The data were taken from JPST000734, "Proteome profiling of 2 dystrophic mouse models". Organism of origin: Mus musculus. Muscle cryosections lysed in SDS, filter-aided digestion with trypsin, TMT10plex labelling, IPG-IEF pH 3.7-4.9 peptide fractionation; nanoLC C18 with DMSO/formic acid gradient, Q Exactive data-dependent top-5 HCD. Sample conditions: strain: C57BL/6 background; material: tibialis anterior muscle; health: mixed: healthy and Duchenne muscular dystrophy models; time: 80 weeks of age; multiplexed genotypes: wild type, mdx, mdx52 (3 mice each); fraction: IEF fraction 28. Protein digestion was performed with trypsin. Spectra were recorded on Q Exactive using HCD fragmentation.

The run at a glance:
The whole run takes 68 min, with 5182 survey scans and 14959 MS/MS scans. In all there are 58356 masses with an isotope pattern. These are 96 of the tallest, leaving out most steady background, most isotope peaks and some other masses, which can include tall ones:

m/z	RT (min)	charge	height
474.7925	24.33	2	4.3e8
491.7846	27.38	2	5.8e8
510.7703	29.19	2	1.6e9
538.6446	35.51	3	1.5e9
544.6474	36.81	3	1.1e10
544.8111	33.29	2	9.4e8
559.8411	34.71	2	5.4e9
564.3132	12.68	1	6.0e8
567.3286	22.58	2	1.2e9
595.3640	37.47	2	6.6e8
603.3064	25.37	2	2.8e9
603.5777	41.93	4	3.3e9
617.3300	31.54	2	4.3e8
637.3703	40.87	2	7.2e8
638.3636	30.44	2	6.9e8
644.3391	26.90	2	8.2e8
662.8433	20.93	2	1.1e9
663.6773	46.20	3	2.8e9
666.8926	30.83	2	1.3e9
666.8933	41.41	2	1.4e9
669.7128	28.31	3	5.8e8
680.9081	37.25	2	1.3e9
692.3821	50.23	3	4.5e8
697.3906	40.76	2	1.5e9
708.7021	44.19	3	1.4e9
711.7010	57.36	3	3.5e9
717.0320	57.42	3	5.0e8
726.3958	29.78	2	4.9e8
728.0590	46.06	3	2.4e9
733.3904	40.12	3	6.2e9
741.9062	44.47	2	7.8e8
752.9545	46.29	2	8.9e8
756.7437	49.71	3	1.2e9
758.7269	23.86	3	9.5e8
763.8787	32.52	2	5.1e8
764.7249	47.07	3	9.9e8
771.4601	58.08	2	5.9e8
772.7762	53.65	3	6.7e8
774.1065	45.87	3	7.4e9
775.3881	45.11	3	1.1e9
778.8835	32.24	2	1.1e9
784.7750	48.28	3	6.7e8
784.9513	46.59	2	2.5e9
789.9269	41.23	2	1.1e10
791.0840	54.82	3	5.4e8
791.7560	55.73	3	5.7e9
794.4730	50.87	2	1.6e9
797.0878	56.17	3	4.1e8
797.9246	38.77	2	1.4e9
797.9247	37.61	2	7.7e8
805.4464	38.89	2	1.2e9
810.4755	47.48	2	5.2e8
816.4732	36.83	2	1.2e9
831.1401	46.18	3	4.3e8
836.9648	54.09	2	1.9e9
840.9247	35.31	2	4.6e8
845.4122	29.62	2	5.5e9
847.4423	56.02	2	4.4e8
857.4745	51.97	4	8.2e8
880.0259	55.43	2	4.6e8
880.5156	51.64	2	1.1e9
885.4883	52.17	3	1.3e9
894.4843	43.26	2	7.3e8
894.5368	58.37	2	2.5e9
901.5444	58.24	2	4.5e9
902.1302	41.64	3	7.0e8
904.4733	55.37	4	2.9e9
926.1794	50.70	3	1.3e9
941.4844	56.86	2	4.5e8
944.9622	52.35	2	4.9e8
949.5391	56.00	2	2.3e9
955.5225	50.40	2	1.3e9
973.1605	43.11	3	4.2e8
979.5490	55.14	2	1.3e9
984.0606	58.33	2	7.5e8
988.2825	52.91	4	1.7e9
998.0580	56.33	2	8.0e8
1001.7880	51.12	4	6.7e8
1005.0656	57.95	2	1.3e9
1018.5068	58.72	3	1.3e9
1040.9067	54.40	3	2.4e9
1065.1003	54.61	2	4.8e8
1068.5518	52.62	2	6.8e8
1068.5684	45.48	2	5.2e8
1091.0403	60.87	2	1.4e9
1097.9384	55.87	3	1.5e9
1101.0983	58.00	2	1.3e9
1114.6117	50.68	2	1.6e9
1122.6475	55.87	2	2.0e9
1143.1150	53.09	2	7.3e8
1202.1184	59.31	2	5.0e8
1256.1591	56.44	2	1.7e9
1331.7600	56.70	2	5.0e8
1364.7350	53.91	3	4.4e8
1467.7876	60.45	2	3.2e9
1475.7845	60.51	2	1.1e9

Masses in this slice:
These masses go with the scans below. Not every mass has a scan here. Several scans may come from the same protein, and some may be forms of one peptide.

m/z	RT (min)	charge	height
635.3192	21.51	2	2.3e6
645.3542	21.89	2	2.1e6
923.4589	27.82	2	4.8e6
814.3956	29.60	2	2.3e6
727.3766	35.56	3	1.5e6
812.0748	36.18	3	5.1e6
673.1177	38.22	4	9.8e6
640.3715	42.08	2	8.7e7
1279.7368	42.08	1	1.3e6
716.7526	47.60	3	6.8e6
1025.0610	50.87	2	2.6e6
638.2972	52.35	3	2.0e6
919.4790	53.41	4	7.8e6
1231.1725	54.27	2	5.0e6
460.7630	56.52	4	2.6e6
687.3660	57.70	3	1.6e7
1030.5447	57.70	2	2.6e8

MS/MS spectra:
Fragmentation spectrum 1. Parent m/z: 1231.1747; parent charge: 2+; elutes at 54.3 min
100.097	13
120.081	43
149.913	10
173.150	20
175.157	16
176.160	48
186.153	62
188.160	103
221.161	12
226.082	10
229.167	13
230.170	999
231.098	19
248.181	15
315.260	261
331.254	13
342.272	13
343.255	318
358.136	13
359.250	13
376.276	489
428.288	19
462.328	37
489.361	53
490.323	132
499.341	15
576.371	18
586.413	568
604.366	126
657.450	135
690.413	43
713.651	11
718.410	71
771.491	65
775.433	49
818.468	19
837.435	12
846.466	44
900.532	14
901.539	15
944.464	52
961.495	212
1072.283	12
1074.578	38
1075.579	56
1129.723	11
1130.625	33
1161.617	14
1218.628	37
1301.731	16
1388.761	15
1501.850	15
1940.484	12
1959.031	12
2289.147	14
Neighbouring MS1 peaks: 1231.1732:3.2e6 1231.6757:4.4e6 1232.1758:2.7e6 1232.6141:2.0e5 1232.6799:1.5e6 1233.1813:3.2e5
Peptide: (tmt)-IFNNGADLSGITEENAPLK(tmt) 99%
From: Alpha-1-antitrypsin 1-1 (Serpina1a, P07758) (or a close relative)
Fragment annotation: 376.276 (y1), 489.361 (y2), 586.413 (y3), 657.450 (y4), 771.491 (y5), 900.532 (y6), 1130.625 (y8), 343.255 (b1), 490.323 (b2), 604.366 (b3), 718.410 (b4), 775.433 (b5), 846.466 (b6), 961.495 (b7), 1074.578 (b8), 1161.617 (b9), 1218.628 (b10), 359.250 (y1-NH3), 944.464 (b7-NH3), 315.260 (a1), 462.328 (a2), 576.371 (a3), 690.413 (a4), 818.468 (a6), 231.098 (int(TE)), 358.136 (int(NGAD)), 120.081 (Imm-F), 230.170 (whole tag), 901.539 (y6 isotope)

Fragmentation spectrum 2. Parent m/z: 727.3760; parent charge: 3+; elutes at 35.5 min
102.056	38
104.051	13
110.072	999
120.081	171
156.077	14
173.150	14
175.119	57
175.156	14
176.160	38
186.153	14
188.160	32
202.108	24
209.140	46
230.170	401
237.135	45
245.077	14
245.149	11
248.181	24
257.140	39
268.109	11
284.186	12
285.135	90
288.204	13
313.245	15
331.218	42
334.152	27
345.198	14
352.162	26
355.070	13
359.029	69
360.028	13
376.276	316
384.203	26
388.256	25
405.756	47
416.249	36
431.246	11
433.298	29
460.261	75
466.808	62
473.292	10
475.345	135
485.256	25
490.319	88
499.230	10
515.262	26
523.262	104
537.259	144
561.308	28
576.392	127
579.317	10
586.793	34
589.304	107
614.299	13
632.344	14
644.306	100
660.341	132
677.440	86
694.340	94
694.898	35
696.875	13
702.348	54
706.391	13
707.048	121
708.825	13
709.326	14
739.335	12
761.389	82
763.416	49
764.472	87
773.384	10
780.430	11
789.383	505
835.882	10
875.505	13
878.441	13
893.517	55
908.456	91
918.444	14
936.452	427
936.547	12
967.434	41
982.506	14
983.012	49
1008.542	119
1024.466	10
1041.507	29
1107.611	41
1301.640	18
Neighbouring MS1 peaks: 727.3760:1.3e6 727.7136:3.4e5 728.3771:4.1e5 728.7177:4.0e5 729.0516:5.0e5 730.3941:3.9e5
Peptide: (tmt)-TEEAEFHVDESTTVK(tmt) 99%
From: Alpha-1-antitrypsin 1-1 (Serpina1a, P07758) (or a close relative)
Fragment annotation: 376.276 (y1), 475.345 (y2), 576.392 (y3), 677.440 (y4), 764.472 (y5), 893.517 (y6), 1008.542 (y7), 1107.611 (y8), 331.218 (b1), 460.261 (b2), 589.304 (b3), 660.341 (b4), 789.383 (b5), 936.452 (b6), 537.259 (b7^2), 586.793 (b8^2), 644.306 (b9^2), 708.825 (b10^2), 875.505 (y6-H2O), 918.444 (b6-H2O), 561.308 (a3), 632.344 (a4), 761.389 (a5), 908.456 (a6), 209.140 (int(HV-CO)), 237.135 (int(HV)), 245.077 (int(DE)), 257.140 (int(FH-CO)), 285.135 (int(FH)), 352.162 (int(HVD)), 384.203 (int(FHV)), 499.230 (int(FHVD)), 102.056 (Imm-E), 110.072 (Imm-H), 120.081 (Imm-F), 230.170 (whole tag), 709.326 (b10^2 isotope)

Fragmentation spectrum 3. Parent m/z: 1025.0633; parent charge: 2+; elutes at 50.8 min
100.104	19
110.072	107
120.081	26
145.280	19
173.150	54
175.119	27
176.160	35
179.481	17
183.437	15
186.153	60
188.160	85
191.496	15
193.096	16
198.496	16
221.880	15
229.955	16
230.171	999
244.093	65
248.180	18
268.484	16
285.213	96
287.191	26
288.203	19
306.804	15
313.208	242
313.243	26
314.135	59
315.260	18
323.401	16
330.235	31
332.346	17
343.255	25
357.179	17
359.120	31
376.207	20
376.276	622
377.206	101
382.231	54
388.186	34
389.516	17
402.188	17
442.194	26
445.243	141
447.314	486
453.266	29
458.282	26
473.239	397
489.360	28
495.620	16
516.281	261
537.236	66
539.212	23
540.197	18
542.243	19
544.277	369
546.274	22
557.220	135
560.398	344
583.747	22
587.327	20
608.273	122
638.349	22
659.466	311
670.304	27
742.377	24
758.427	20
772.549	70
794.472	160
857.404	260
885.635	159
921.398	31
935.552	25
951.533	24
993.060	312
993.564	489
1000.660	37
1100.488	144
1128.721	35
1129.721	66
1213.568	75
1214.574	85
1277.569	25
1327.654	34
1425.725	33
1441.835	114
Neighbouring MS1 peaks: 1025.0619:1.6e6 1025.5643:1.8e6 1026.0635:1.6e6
Peptide: (tmt)-M(ox)C(cam)APTDQDLIVLAK(tmt) 99%
From: Ryanodine receptor 1 (Ryr1, E9PZQ0)
Fragment annotation: 376.276 (y1), 447.314 (y2), 560.398 (y3), 659.466 (y4), 772.549 (y5), 885.635 (y6), 1000.660 (y7), 1128.721 (y8), 1441.835 (y11), 377.206 (b1), 537.236 (b2), 608.273 (b3), 921.398 (b6), 1277.569 (b9), 473.239 (b2-CH4SO), 544.277 (b3-CH4SO), 742.377 (b5-CH4SO), 857.404 (b6-CH4SO), 1100.488 (b8-CH4SO), 1213.568 (b9-CH4SO), 1425.725 (b11-CH4SO), 993.060 (parent-CH4SO^2), 314.135 (int(PTD)), 357.179 (int(QDL)), 359.120 (int(DQD)), 442.194 (int(PTDQ)), 557.220 (int(PTDQD)), 670.304 (int(PTDQDL)), 230.171 (whole tag), 993.564 (parent-CH4SO^2 isotope), 1214.574 (b9-CH4SO isotope)

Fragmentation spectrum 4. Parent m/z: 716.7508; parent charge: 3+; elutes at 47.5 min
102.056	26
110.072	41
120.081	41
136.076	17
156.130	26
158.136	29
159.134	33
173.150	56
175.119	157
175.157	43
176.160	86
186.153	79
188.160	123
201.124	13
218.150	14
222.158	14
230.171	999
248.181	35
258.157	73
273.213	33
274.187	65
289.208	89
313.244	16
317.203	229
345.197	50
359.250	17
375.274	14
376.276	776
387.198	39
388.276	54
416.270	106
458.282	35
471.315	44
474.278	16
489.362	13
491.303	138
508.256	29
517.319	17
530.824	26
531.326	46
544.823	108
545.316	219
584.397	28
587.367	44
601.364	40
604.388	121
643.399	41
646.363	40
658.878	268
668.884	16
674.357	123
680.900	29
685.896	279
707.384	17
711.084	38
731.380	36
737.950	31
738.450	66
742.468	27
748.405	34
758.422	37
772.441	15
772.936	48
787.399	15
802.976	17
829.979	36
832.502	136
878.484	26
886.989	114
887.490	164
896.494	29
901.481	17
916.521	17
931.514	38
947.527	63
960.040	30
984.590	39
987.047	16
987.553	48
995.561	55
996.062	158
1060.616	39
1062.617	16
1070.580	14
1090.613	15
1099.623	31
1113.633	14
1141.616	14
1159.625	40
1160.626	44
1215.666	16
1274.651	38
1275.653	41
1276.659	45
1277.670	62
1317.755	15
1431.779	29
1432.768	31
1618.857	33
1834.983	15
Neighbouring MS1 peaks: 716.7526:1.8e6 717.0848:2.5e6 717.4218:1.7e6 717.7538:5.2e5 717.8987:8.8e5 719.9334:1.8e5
Peptide: (tmt)-SVEEGK(tmt)IDDILDK(tmt) 99%
From: Synapse-associated protein 1 (Syap1, Q9D5V6)
Fragment annotation: 376.276 (y1), 491.303 (y2), 604.388 (y3), 832.502 (y5), 947.527 (y6), 1060.616 (y7), 737.950 (y9^2), 916.521 (y12^2), 317.203 (b1), 416.270 (b2), 545.316 (b3), 674.357 (b4), 731.380 (b5), 544.823 (b6^2), 601.364 (b7^2), 658.878 (b8^2), 1431.779 (b9), 772.936 (b10^2), 886.989 (b12^2), 359.250 (y1-NH3), 474.278 (y2-NH3), 587.367 (y3-NH3), 707.384 (b9-H2O^2), 878.484 (b12-NH3^2), 289.208 (a1), 388.276 (a2), 517.319 (a3), 646.363 (a4), 711.084 (parent-NH3^3), 643.399 (int(GK(tmt)ID)), 102.056 (Imm-E), 230.171 (whole tag), 887.490 (b12^2 isotope)

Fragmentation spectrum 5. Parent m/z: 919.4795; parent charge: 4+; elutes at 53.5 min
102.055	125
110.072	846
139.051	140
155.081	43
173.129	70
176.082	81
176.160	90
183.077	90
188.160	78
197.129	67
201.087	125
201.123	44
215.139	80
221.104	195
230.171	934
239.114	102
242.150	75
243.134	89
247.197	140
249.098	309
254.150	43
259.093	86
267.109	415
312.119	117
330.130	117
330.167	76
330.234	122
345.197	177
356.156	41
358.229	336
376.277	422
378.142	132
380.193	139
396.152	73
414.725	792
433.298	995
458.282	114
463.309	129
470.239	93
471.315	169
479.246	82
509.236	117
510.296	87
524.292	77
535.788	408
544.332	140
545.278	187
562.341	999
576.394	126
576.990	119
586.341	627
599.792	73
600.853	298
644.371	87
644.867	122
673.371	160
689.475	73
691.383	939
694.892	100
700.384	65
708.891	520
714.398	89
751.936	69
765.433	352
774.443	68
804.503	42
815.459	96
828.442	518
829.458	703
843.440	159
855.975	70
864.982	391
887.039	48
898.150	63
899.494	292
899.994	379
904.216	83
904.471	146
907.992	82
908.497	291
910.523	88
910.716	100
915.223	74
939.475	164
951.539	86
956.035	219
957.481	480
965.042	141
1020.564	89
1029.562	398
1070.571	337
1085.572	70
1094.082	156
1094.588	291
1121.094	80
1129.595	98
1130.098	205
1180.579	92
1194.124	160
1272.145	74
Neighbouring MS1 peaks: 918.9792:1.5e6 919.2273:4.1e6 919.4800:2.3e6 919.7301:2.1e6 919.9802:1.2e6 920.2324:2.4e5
Peptide: (tmt)-DLPQAVGHLQQQ(deam)LN(deam)GLSVGDSHESEDILSK(tmt) 50%; else (tmt)-DLPQAVGHLQQQLN(deam)GLSVGDSHESEDILSK(tmt) with an M+1 precursor 10%
From: Polyadenylate-binding protein-interacting protein 2B (Paip2b, Q91W45), if the peptide is right
Fragment annotation for the first candidate: 376.277 (y1), 463.309 (y2), 576.394 (y3), 689.475 (y4), 804.503 (y5), 1020.564 (y7), 345.197 (b1), 458.282 (b2), 910.523 (b7), 524.292 (b8^2), 644.867 (b10^2), 708.891 (b11^2), 1094.082 (b19^2), 1029.562 (b8-H2O), 700.384 (b11-NH3^2), 1085.572 (b19-NH3^2), 915.223 (parent-NH3^4), 102.055 (Imm-E), 110.072 (Imm-H), 230.171 (whole tag), 1094.588 (b19^2 isotope)

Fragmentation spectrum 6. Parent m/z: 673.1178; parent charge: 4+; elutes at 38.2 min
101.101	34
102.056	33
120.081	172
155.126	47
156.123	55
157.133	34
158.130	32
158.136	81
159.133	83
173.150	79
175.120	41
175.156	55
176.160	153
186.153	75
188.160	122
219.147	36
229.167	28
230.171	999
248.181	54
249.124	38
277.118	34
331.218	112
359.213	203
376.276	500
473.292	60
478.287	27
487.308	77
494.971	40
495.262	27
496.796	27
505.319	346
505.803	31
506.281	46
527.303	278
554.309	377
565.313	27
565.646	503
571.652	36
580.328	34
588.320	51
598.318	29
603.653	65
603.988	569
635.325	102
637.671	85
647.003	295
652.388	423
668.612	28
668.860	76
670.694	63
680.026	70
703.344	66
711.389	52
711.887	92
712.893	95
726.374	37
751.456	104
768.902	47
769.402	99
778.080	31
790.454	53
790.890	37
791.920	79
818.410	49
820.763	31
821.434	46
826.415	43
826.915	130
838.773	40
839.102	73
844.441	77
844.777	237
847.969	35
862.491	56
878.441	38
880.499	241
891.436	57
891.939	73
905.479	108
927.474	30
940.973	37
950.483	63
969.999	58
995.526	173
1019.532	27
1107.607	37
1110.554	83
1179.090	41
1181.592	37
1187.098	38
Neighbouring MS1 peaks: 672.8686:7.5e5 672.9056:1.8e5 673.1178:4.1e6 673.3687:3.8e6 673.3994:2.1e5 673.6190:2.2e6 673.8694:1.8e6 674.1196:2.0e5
Peptide: (tmt)-EFEK(tmt)DK(tmt)DDDEVFEK(tmt) 99%
From: Eukaryotic translation initiation factor 4 gamma 1 (Eif4g1, Q6NZJ6)
Fragment annotation: 376.276 (y1), 505.319 (y2), 652.388 (y3), 751.456 (y4), 880.499 (y5), 995.526 (y6), 1110.554 (y7), 791.920 (y9^2), 359.213 (b1), 506.281 (b2), 635.325 (b3), 496.796 (b4^2), 1107.607 (b5), 554.309 (b5^2), 790.454 (b7^2), 527.303 (b7^3), 847.969 (b8^2), 565.646 (b8^3), 905.479 (b9^2), 603.988 (b9^3), 969.999 (b10^2), 647.003 (b10^3), 1019.532 (b11^2), 680.026 (b11^3), 487.308 (y2-H2O), 862.491 (y5-H2O), 331.218 (a1), 478.287 (a2), 668.612 (parent-H2O^4), 668.860 (parent-NH3^4), 249.124 (int(FE-CO)), 277.118 (int(FE)), 473.292 (int(K(tmt)D)), 588.320 (int(DK(tmt)D)), 703.344 (int(DK(tmt)DD)), 102.056 (Imm-E), 120.081 (Imm-F), 230.171 (whole tag)

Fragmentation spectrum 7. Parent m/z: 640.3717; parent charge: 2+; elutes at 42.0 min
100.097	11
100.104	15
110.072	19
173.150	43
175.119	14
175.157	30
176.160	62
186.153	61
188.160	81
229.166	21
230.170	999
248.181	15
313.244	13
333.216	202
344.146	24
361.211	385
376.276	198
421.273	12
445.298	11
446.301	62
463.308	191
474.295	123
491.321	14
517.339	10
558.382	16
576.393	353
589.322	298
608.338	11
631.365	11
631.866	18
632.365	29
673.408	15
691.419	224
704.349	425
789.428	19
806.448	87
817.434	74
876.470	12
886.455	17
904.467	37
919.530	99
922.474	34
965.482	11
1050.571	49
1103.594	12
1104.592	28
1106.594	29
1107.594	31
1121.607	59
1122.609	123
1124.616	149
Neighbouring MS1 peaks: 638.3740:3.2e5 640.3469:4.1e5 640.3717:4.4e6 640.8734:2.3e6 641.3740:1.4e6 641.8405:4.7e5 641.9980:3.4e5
Peptide: (tmt)-MIDDLSK(tmt) 99%
From: Ryanodine receptor 1 (Ryr1, E9PZQ0)
Fragment annotation: 376.276 (y1), 463.308 (y2), 576.393 (y3), 691.419 (y4), 806.448 (y5), 919.530 (y6), 361.211 (b1), 474.295 (b2), 589.322 (b3), 704.349 (b4), 817.434 (b5), 904.467 (b6), 445.298 (y2-H2O), 558.382 (y3-H2O), 673.408 (y4-H2O), 886.455 (b6-H2O), 333.216 (a1), 446.301 (a2), 876.470 (a6), 631.365 (parent-H2O^2), 344.146 (int(IDD)), 230.170 (whole tag)

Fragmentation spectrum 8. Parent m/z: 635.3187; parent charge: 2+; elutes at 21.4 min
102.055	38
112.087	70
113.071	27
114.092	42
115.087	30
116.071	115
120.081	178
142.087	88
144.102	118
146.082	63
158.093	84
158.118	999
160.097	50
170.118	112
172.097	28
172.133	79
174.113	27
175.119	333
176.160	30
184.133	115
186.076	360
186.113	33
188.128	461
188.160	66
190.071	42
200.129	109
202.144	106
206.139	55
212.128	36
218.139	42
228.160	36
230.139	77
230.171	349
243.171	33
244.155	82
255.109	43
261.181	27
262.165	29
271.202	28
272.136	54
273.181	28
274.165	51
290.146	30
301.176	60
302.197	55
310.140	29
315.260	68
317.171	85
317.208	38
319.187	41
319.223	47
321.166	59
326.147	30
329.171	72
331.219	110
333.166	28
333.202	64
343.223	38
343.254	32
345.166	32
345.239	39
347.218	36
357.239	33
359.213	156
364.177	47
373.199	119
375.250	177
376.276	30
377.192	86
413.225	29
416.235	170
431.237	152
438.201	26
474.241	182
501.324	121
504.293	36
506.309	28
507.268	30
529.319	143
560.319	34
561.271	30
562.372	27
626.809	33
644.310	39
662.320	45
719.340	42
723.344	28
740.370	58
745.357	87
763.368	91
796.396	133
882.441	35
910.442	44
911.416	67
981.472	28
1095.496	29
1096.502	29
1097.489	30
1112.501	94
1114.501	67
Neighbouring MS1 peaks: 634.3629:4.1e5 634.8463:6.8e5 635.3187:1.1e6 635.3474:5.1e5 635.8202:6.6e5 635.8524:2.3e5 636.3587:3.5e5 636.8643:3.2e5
Peptide: (tmt)-EDSTTFANR 99%
From: LIM domain only 7 (Lmo7, A0AAQ4VMW3)
Fragment annotation: 175.119 (y1), 507.268 (y4), 796.396 (y7), 911.416 (y8), 359.213 (b1), 474.241 (b2), 561.271 (b3), 662.320 (b4), 763.368 (b5), 910.442 (b6), 981.472 (b7), 158.093 (y1-NH3), 272.136 (y2-NH3), 644.310 (b4-H2O), 745.357 (b5-H2O), 331.219 (a1), 882.441 (a6), 626.809 (parent-NH3^2), 102.055 (Imm-E), 112.087 (Imm-R-NH3), 120.081 (Imm-F), 230.171 (whole tag)

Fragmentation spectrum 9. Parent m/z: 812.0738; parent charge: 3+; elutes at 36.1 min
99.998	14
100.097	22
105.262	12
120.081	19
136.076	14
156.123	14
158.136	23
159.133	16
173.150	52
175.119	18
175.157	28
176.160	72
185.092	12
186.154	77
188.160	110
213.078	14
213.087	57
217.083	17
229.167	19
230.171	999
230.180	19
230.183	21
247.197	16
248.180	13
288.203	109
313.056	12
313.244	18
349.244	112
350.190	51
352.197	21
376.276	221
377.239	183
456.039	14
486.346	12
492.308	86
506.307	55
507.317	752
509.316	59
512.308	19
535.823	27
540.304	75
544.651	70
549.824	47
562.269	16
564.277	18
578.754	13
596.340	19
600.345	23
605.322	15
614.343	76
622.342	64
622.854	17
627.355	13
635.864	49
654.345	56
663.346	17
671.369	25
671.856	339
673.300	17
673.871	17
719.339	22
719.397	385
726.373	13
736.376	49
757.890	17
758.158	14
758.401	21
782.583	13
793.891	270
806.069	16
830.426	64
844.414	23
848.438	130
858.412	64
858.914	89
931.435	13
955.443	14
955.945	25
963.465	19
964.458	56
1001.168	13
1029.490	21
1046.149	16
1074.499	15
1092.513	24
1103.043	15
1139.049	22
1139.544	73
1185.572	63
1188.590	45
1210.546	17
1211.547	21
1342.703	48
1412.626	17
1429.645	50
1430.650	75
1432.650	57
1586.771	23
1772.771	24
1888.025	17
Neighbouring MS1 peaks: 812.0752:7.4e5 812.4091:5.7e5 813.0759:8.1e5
Peptide: (tmt)-FYNK(tmt)SEDEDEPDMK(tmt) 99%
From: Ryanodine receptor 1 (Ryr1, E9PZQ0)
Fragment annotation: 376.276 (y1), 507.317 (y2), 622.342 (y3), 719.397 (y4), 848.438 (y5), 963.465 (y6), 1092.513 (y7), 1029.490 (y13^2), 377.239 (b1), 540.304 (b2), 654.345 (b3), 506.307 (b4^2), 549.824 (b5^2), 614.343 (b6^2), 1342.703 (b7), 671.856 (b7^2), 736.376 (b8^2), 1586.771 (b9), 793.891 (b9^2), 858.412 (b10^2), 964.458 (b12^2), 605.322 (y3-NH3), 830.426 (y5-H2O), 1074.499 (y7-H2O), 663.346 (b7-NH3^2), 955.443 (b12-H2O^2), 955.945 (b12-NH3^2), 349.244 (a1), 512.308 (a2), 806.069 (parent-H2O^3), 185.092 (int(PD-CO)), 213.087 (int(PD)), 217.083 (int(SE)), 120.081 (Imm-F), 136.076 (Imm-Y), 230.171 (whole tag), 858.914 (b10^2 isotope)

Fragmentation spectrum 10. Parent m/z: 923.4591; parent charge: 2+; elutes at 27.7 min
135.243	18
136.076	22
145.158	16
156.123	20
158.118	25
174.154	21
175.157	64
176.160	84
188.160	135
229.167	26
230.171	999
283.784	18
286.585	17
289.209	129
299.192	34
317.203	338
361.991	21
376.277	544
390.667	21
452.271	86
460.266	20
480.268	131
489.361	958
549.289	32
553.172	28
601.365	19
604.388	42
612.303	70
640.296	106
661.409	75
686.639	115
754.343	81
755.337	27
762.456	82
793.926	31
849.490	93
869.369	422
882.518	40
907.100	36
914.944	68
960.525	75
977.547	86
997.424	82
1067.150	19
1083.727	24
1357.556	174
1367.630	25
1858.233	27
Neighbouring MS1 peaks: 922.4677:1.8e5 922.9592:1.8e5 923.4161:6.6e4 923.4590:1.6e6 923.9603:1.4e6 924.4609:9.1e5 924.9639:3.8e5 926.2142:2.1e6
Peptide: (tmt)-SYC(cam)NDQSTGDIK(tmt) 99%
From: Hypoxanthine-guanine phosphoribosyltransferase (Hprt1, P00493)
Fragment annotation: 376.277 (y1), 489.361 (y2), 604.388 (y3), 661.409 (y4), 762.456 (y5), 849.490 (y6), 977.547 (y7), 317.203 (b1), 480.268 (b2), 640.296 (b3), 754.343 (b4), 869.369 (b5), 997.424 (b6), 1357.556 (b10), 960.525 (y7-NH3), 289.209 (a1), 452.271 (a2), 612.303 (a3), 914.944 (parent-NH3^2), 553.172 (int(YC(cam)ND)), 136.076 (Imm-Y), 230.171 (whole tag)

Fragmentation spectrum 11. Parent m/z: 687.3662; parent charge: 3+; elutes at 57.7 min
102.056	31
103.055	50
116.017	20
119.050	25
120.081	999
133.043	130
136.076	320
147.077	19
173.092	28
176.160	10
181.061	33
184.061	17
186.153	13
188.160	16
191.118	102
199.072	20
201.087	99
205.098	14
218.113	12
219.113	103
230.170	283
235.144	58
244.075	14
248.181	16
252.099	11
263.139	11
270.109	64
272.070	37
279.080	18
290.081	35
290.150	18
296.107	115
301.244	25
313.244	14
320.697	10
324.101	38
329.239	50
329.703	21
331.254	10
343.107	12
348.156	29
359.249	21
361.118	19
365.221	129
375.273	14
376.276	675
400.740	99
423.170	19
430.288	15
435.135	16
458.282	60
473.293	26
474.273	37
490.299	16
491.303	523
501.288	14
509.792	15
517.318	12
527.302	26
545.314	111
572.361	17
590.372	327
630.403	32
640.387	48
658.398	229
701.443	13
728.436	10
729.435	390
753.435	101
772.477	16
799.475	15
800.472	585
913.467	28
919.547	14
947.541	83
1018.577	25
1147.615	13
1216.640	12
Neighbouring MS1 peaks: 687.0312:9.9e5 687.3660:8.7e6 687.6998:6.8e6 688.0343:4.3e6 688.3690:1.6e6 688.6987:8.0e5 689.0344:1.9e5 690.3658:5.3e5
Peptide: (tmt)-VESLAAFAEC(cam)YVDK(tmt) 99%
From: Ryanodine receptor 1 (Ryr1, E9PZQ0)
Fragment annotation: 376.276 (y1), 491.303 (y2), 590.372 (y3), 753.435 (y4), 913.467 (y5), 329.239 (b1), 458.282 (b2), 545.314 (b3), 658.398 (b4), 729.435 (b5), 800.472 (b6), 947.541 (b7), 1018.577 (b8), 1147.615 (b9), 359.249 (y1-NH3), 473.293 (y2-H2O), 474.273 (y2-NH3), 572.361 (y3-H2O), 527.302 (b3-H2O), 640.387 (b4-H2O), 301.244 (a1), 430.288 (a2), 517.318 (a3), 630.403 (a4), 701.443 (a5), 772.477 (a6), 919.547 (a7), 173.092 (int(AE-CO)), 191.118 (int(AF-CO)), 201.087 (int(AE)), 219.113 (int(AF)), 235.144 (int(YV-CO)), 263.139 (int(YV)), 272.070 (int(EC(cam)-H2O)), 290.081 (int(EC(cam))), 290.150 (int(AAF)), 296.107 (int(C(cam)Y-CO)), 324.101 (int(C(cam)Y)), 343.107 (int(AEC(cam)-H2O)), 348.156 (int(FAE)), 361.118 (int(AEC(cam))), 423.170 (int(C(cam)YV)), 102.056 (Imm-E), 120.081 (Imm-F), 133.043 (Imm-C(cam)), 136.076 (Imm-Y), 230.170 (whole tag)

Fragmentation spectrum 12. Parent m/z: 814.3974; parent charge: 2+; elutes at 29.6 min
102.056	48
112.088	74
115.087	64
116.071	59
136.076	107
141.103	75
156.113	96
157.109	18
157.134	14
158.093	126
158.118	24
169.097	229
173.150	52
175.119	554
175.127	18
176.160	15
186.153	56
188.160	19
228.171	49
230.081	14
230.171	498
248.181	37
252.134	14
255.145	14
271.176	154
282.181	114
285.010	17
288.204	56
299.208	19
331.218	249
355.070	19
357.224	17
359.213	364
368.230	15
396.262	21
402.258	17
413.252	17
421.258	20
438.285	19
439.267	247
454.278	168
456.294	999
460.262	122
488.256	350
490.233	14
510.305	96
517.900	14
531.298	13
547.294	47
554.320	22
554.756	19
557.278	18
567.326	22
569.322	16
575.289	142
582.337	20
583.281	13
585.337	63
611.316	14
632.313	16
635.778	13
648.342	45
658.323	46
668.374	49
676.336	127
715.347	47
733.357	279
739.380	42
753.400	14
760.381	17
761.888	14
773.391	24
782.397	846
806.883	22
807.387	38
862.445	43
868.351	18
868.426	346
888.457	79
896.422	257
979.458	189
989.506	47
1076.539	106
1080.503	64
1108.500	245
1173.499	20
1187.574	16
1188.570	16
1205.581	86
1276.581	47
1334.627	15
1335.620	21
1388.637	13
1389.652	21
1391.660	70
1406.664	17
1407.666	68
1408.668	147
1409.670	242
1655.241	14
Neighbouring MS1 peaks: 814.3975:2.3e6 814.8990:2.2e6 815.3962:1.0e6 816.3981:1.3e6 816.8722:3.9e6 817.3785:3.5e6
Peptide: (tmt)-EESTGYM(ox)EPALR 99%
From: Ryanodine receptor 1 (Ryr1, E9PZQ0)
Fragment annotation: 175.119 (y1), 288.204 (y2), 456.294 (y4), 585.337 (y5), 359.213 (b1), 488.256 (b2), 575.289 (b3), 676.336 (b4), 733.357 (b5), 896.422 (b6), 157.109 (y1-H2O), 158.093 (y1-NH3), 271.176 (y2-NH3), 438.285 (y4-H2O), 439.267 (y4-NH3), 567.326 (y5-H2O), 668.374 (y6-CH4SO), 888.457 (y8-CH4SO), 989.506 (y9-CH4SO), 1076.539 (y10-CH4SO), 1205.581 (y11-CH4SO), 557.278 (b3-H2O), 658.323 (b4-H2O), 715.347 (b5-H2O), 979.458 (b7-CH4SO), 1108.500 (b8-CH4SO), 331.218 (a1), 460.262 (a2), 547.294 (a3), 648.342 (a4), 868.426 (a6), 782.397 (parent-CH4SO^2), 141.103 (int(PA-CO)), 169.097 (int(PA)), 282.181 (int(PAL)), 102.056 (Imm-E), 112.088 (Imm-R-NH3), 136.076 (Imm-Y), 230.171 (whole tag)

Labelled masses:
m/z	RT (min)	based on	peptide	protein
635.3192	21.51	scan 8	(tmt)-EDSTTFANR	Lmo7
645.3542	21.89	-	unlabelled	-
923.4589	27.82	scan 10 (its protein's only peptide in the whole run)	(tmt)-SYC(cam)NDQSTGDIK(tmt)	Hprt1 (rests on one peptide)
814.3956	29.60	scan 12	(tmt)-EESTGYM(ox)EPALR	Ryr1
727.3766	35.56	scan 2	(tmt)-TEEAEFHVDESTTVK(tmt)	Serpina1a (or a close relative)
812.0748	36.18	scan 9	(tmt)-FYNK(tmt)SEDEDEPDMK(tmt)	Ryr1
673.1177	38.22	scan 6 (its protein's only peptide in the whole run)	(tmt)-EFEK(tmt)DK(tmt)DDDEVFEK(tmt)	Eif4g1 (rests on one peptide)
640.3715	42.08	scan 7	(tmt)-MIDDLSK(tmt)	Ryr1
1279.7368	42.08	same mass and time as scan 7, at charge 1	(tmt)-MIDDLSK(tmt)	Ryr1
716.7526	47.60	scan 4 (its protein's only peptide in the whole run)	(tmt)-SVEEGK(tmt)IDDILDK(tmt)	Syap1 (rests on one peptide)
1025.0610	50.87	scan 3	(tmt)-M(ox)C(cam)APTDQDLIVLAK(tmt)	Ryr1
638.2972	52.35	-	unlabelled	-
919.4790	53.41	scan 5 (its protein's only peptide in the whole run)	(tmt)-DLPQAVGHLQQQ(deam)LN(deam)GLSVGDSHESEDILSK(tmt) (uncertain)	Paip2b, if the peptide is right (rests on one peptide)
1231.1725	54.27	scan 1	(tmt)-IFNNGADLSGITEENAPLK(tmt)	Serpina1a (or a close relative)
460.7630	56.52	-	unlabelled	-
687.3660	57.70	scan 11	(tmt)-VESLAAFAEC(cam)YVDK(tmt)	Ryr1
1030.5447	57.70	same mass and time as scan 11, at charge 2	(tmt)-VESLAAFAEC(cam)YVDK(tmt)	Ryr1

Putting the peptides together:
- Scans 1 and 2: 2 peptides of Alpha-1-antitrypsin 1-1 (Serpina1a, P07758). These scans cover residues 221-235 and 329-347 of its 413 residues. Each could also come from a close relative.
- Scans 3, 7, 9, 11 and 12: 5 peptides of Ryanodine receptor 1 (Ryr1, E9PZQ0). These scans cover residues 1956-1969, 3525-3538, 3674-3680, 4631-4642 and 4860-4873 of its 5035 residues.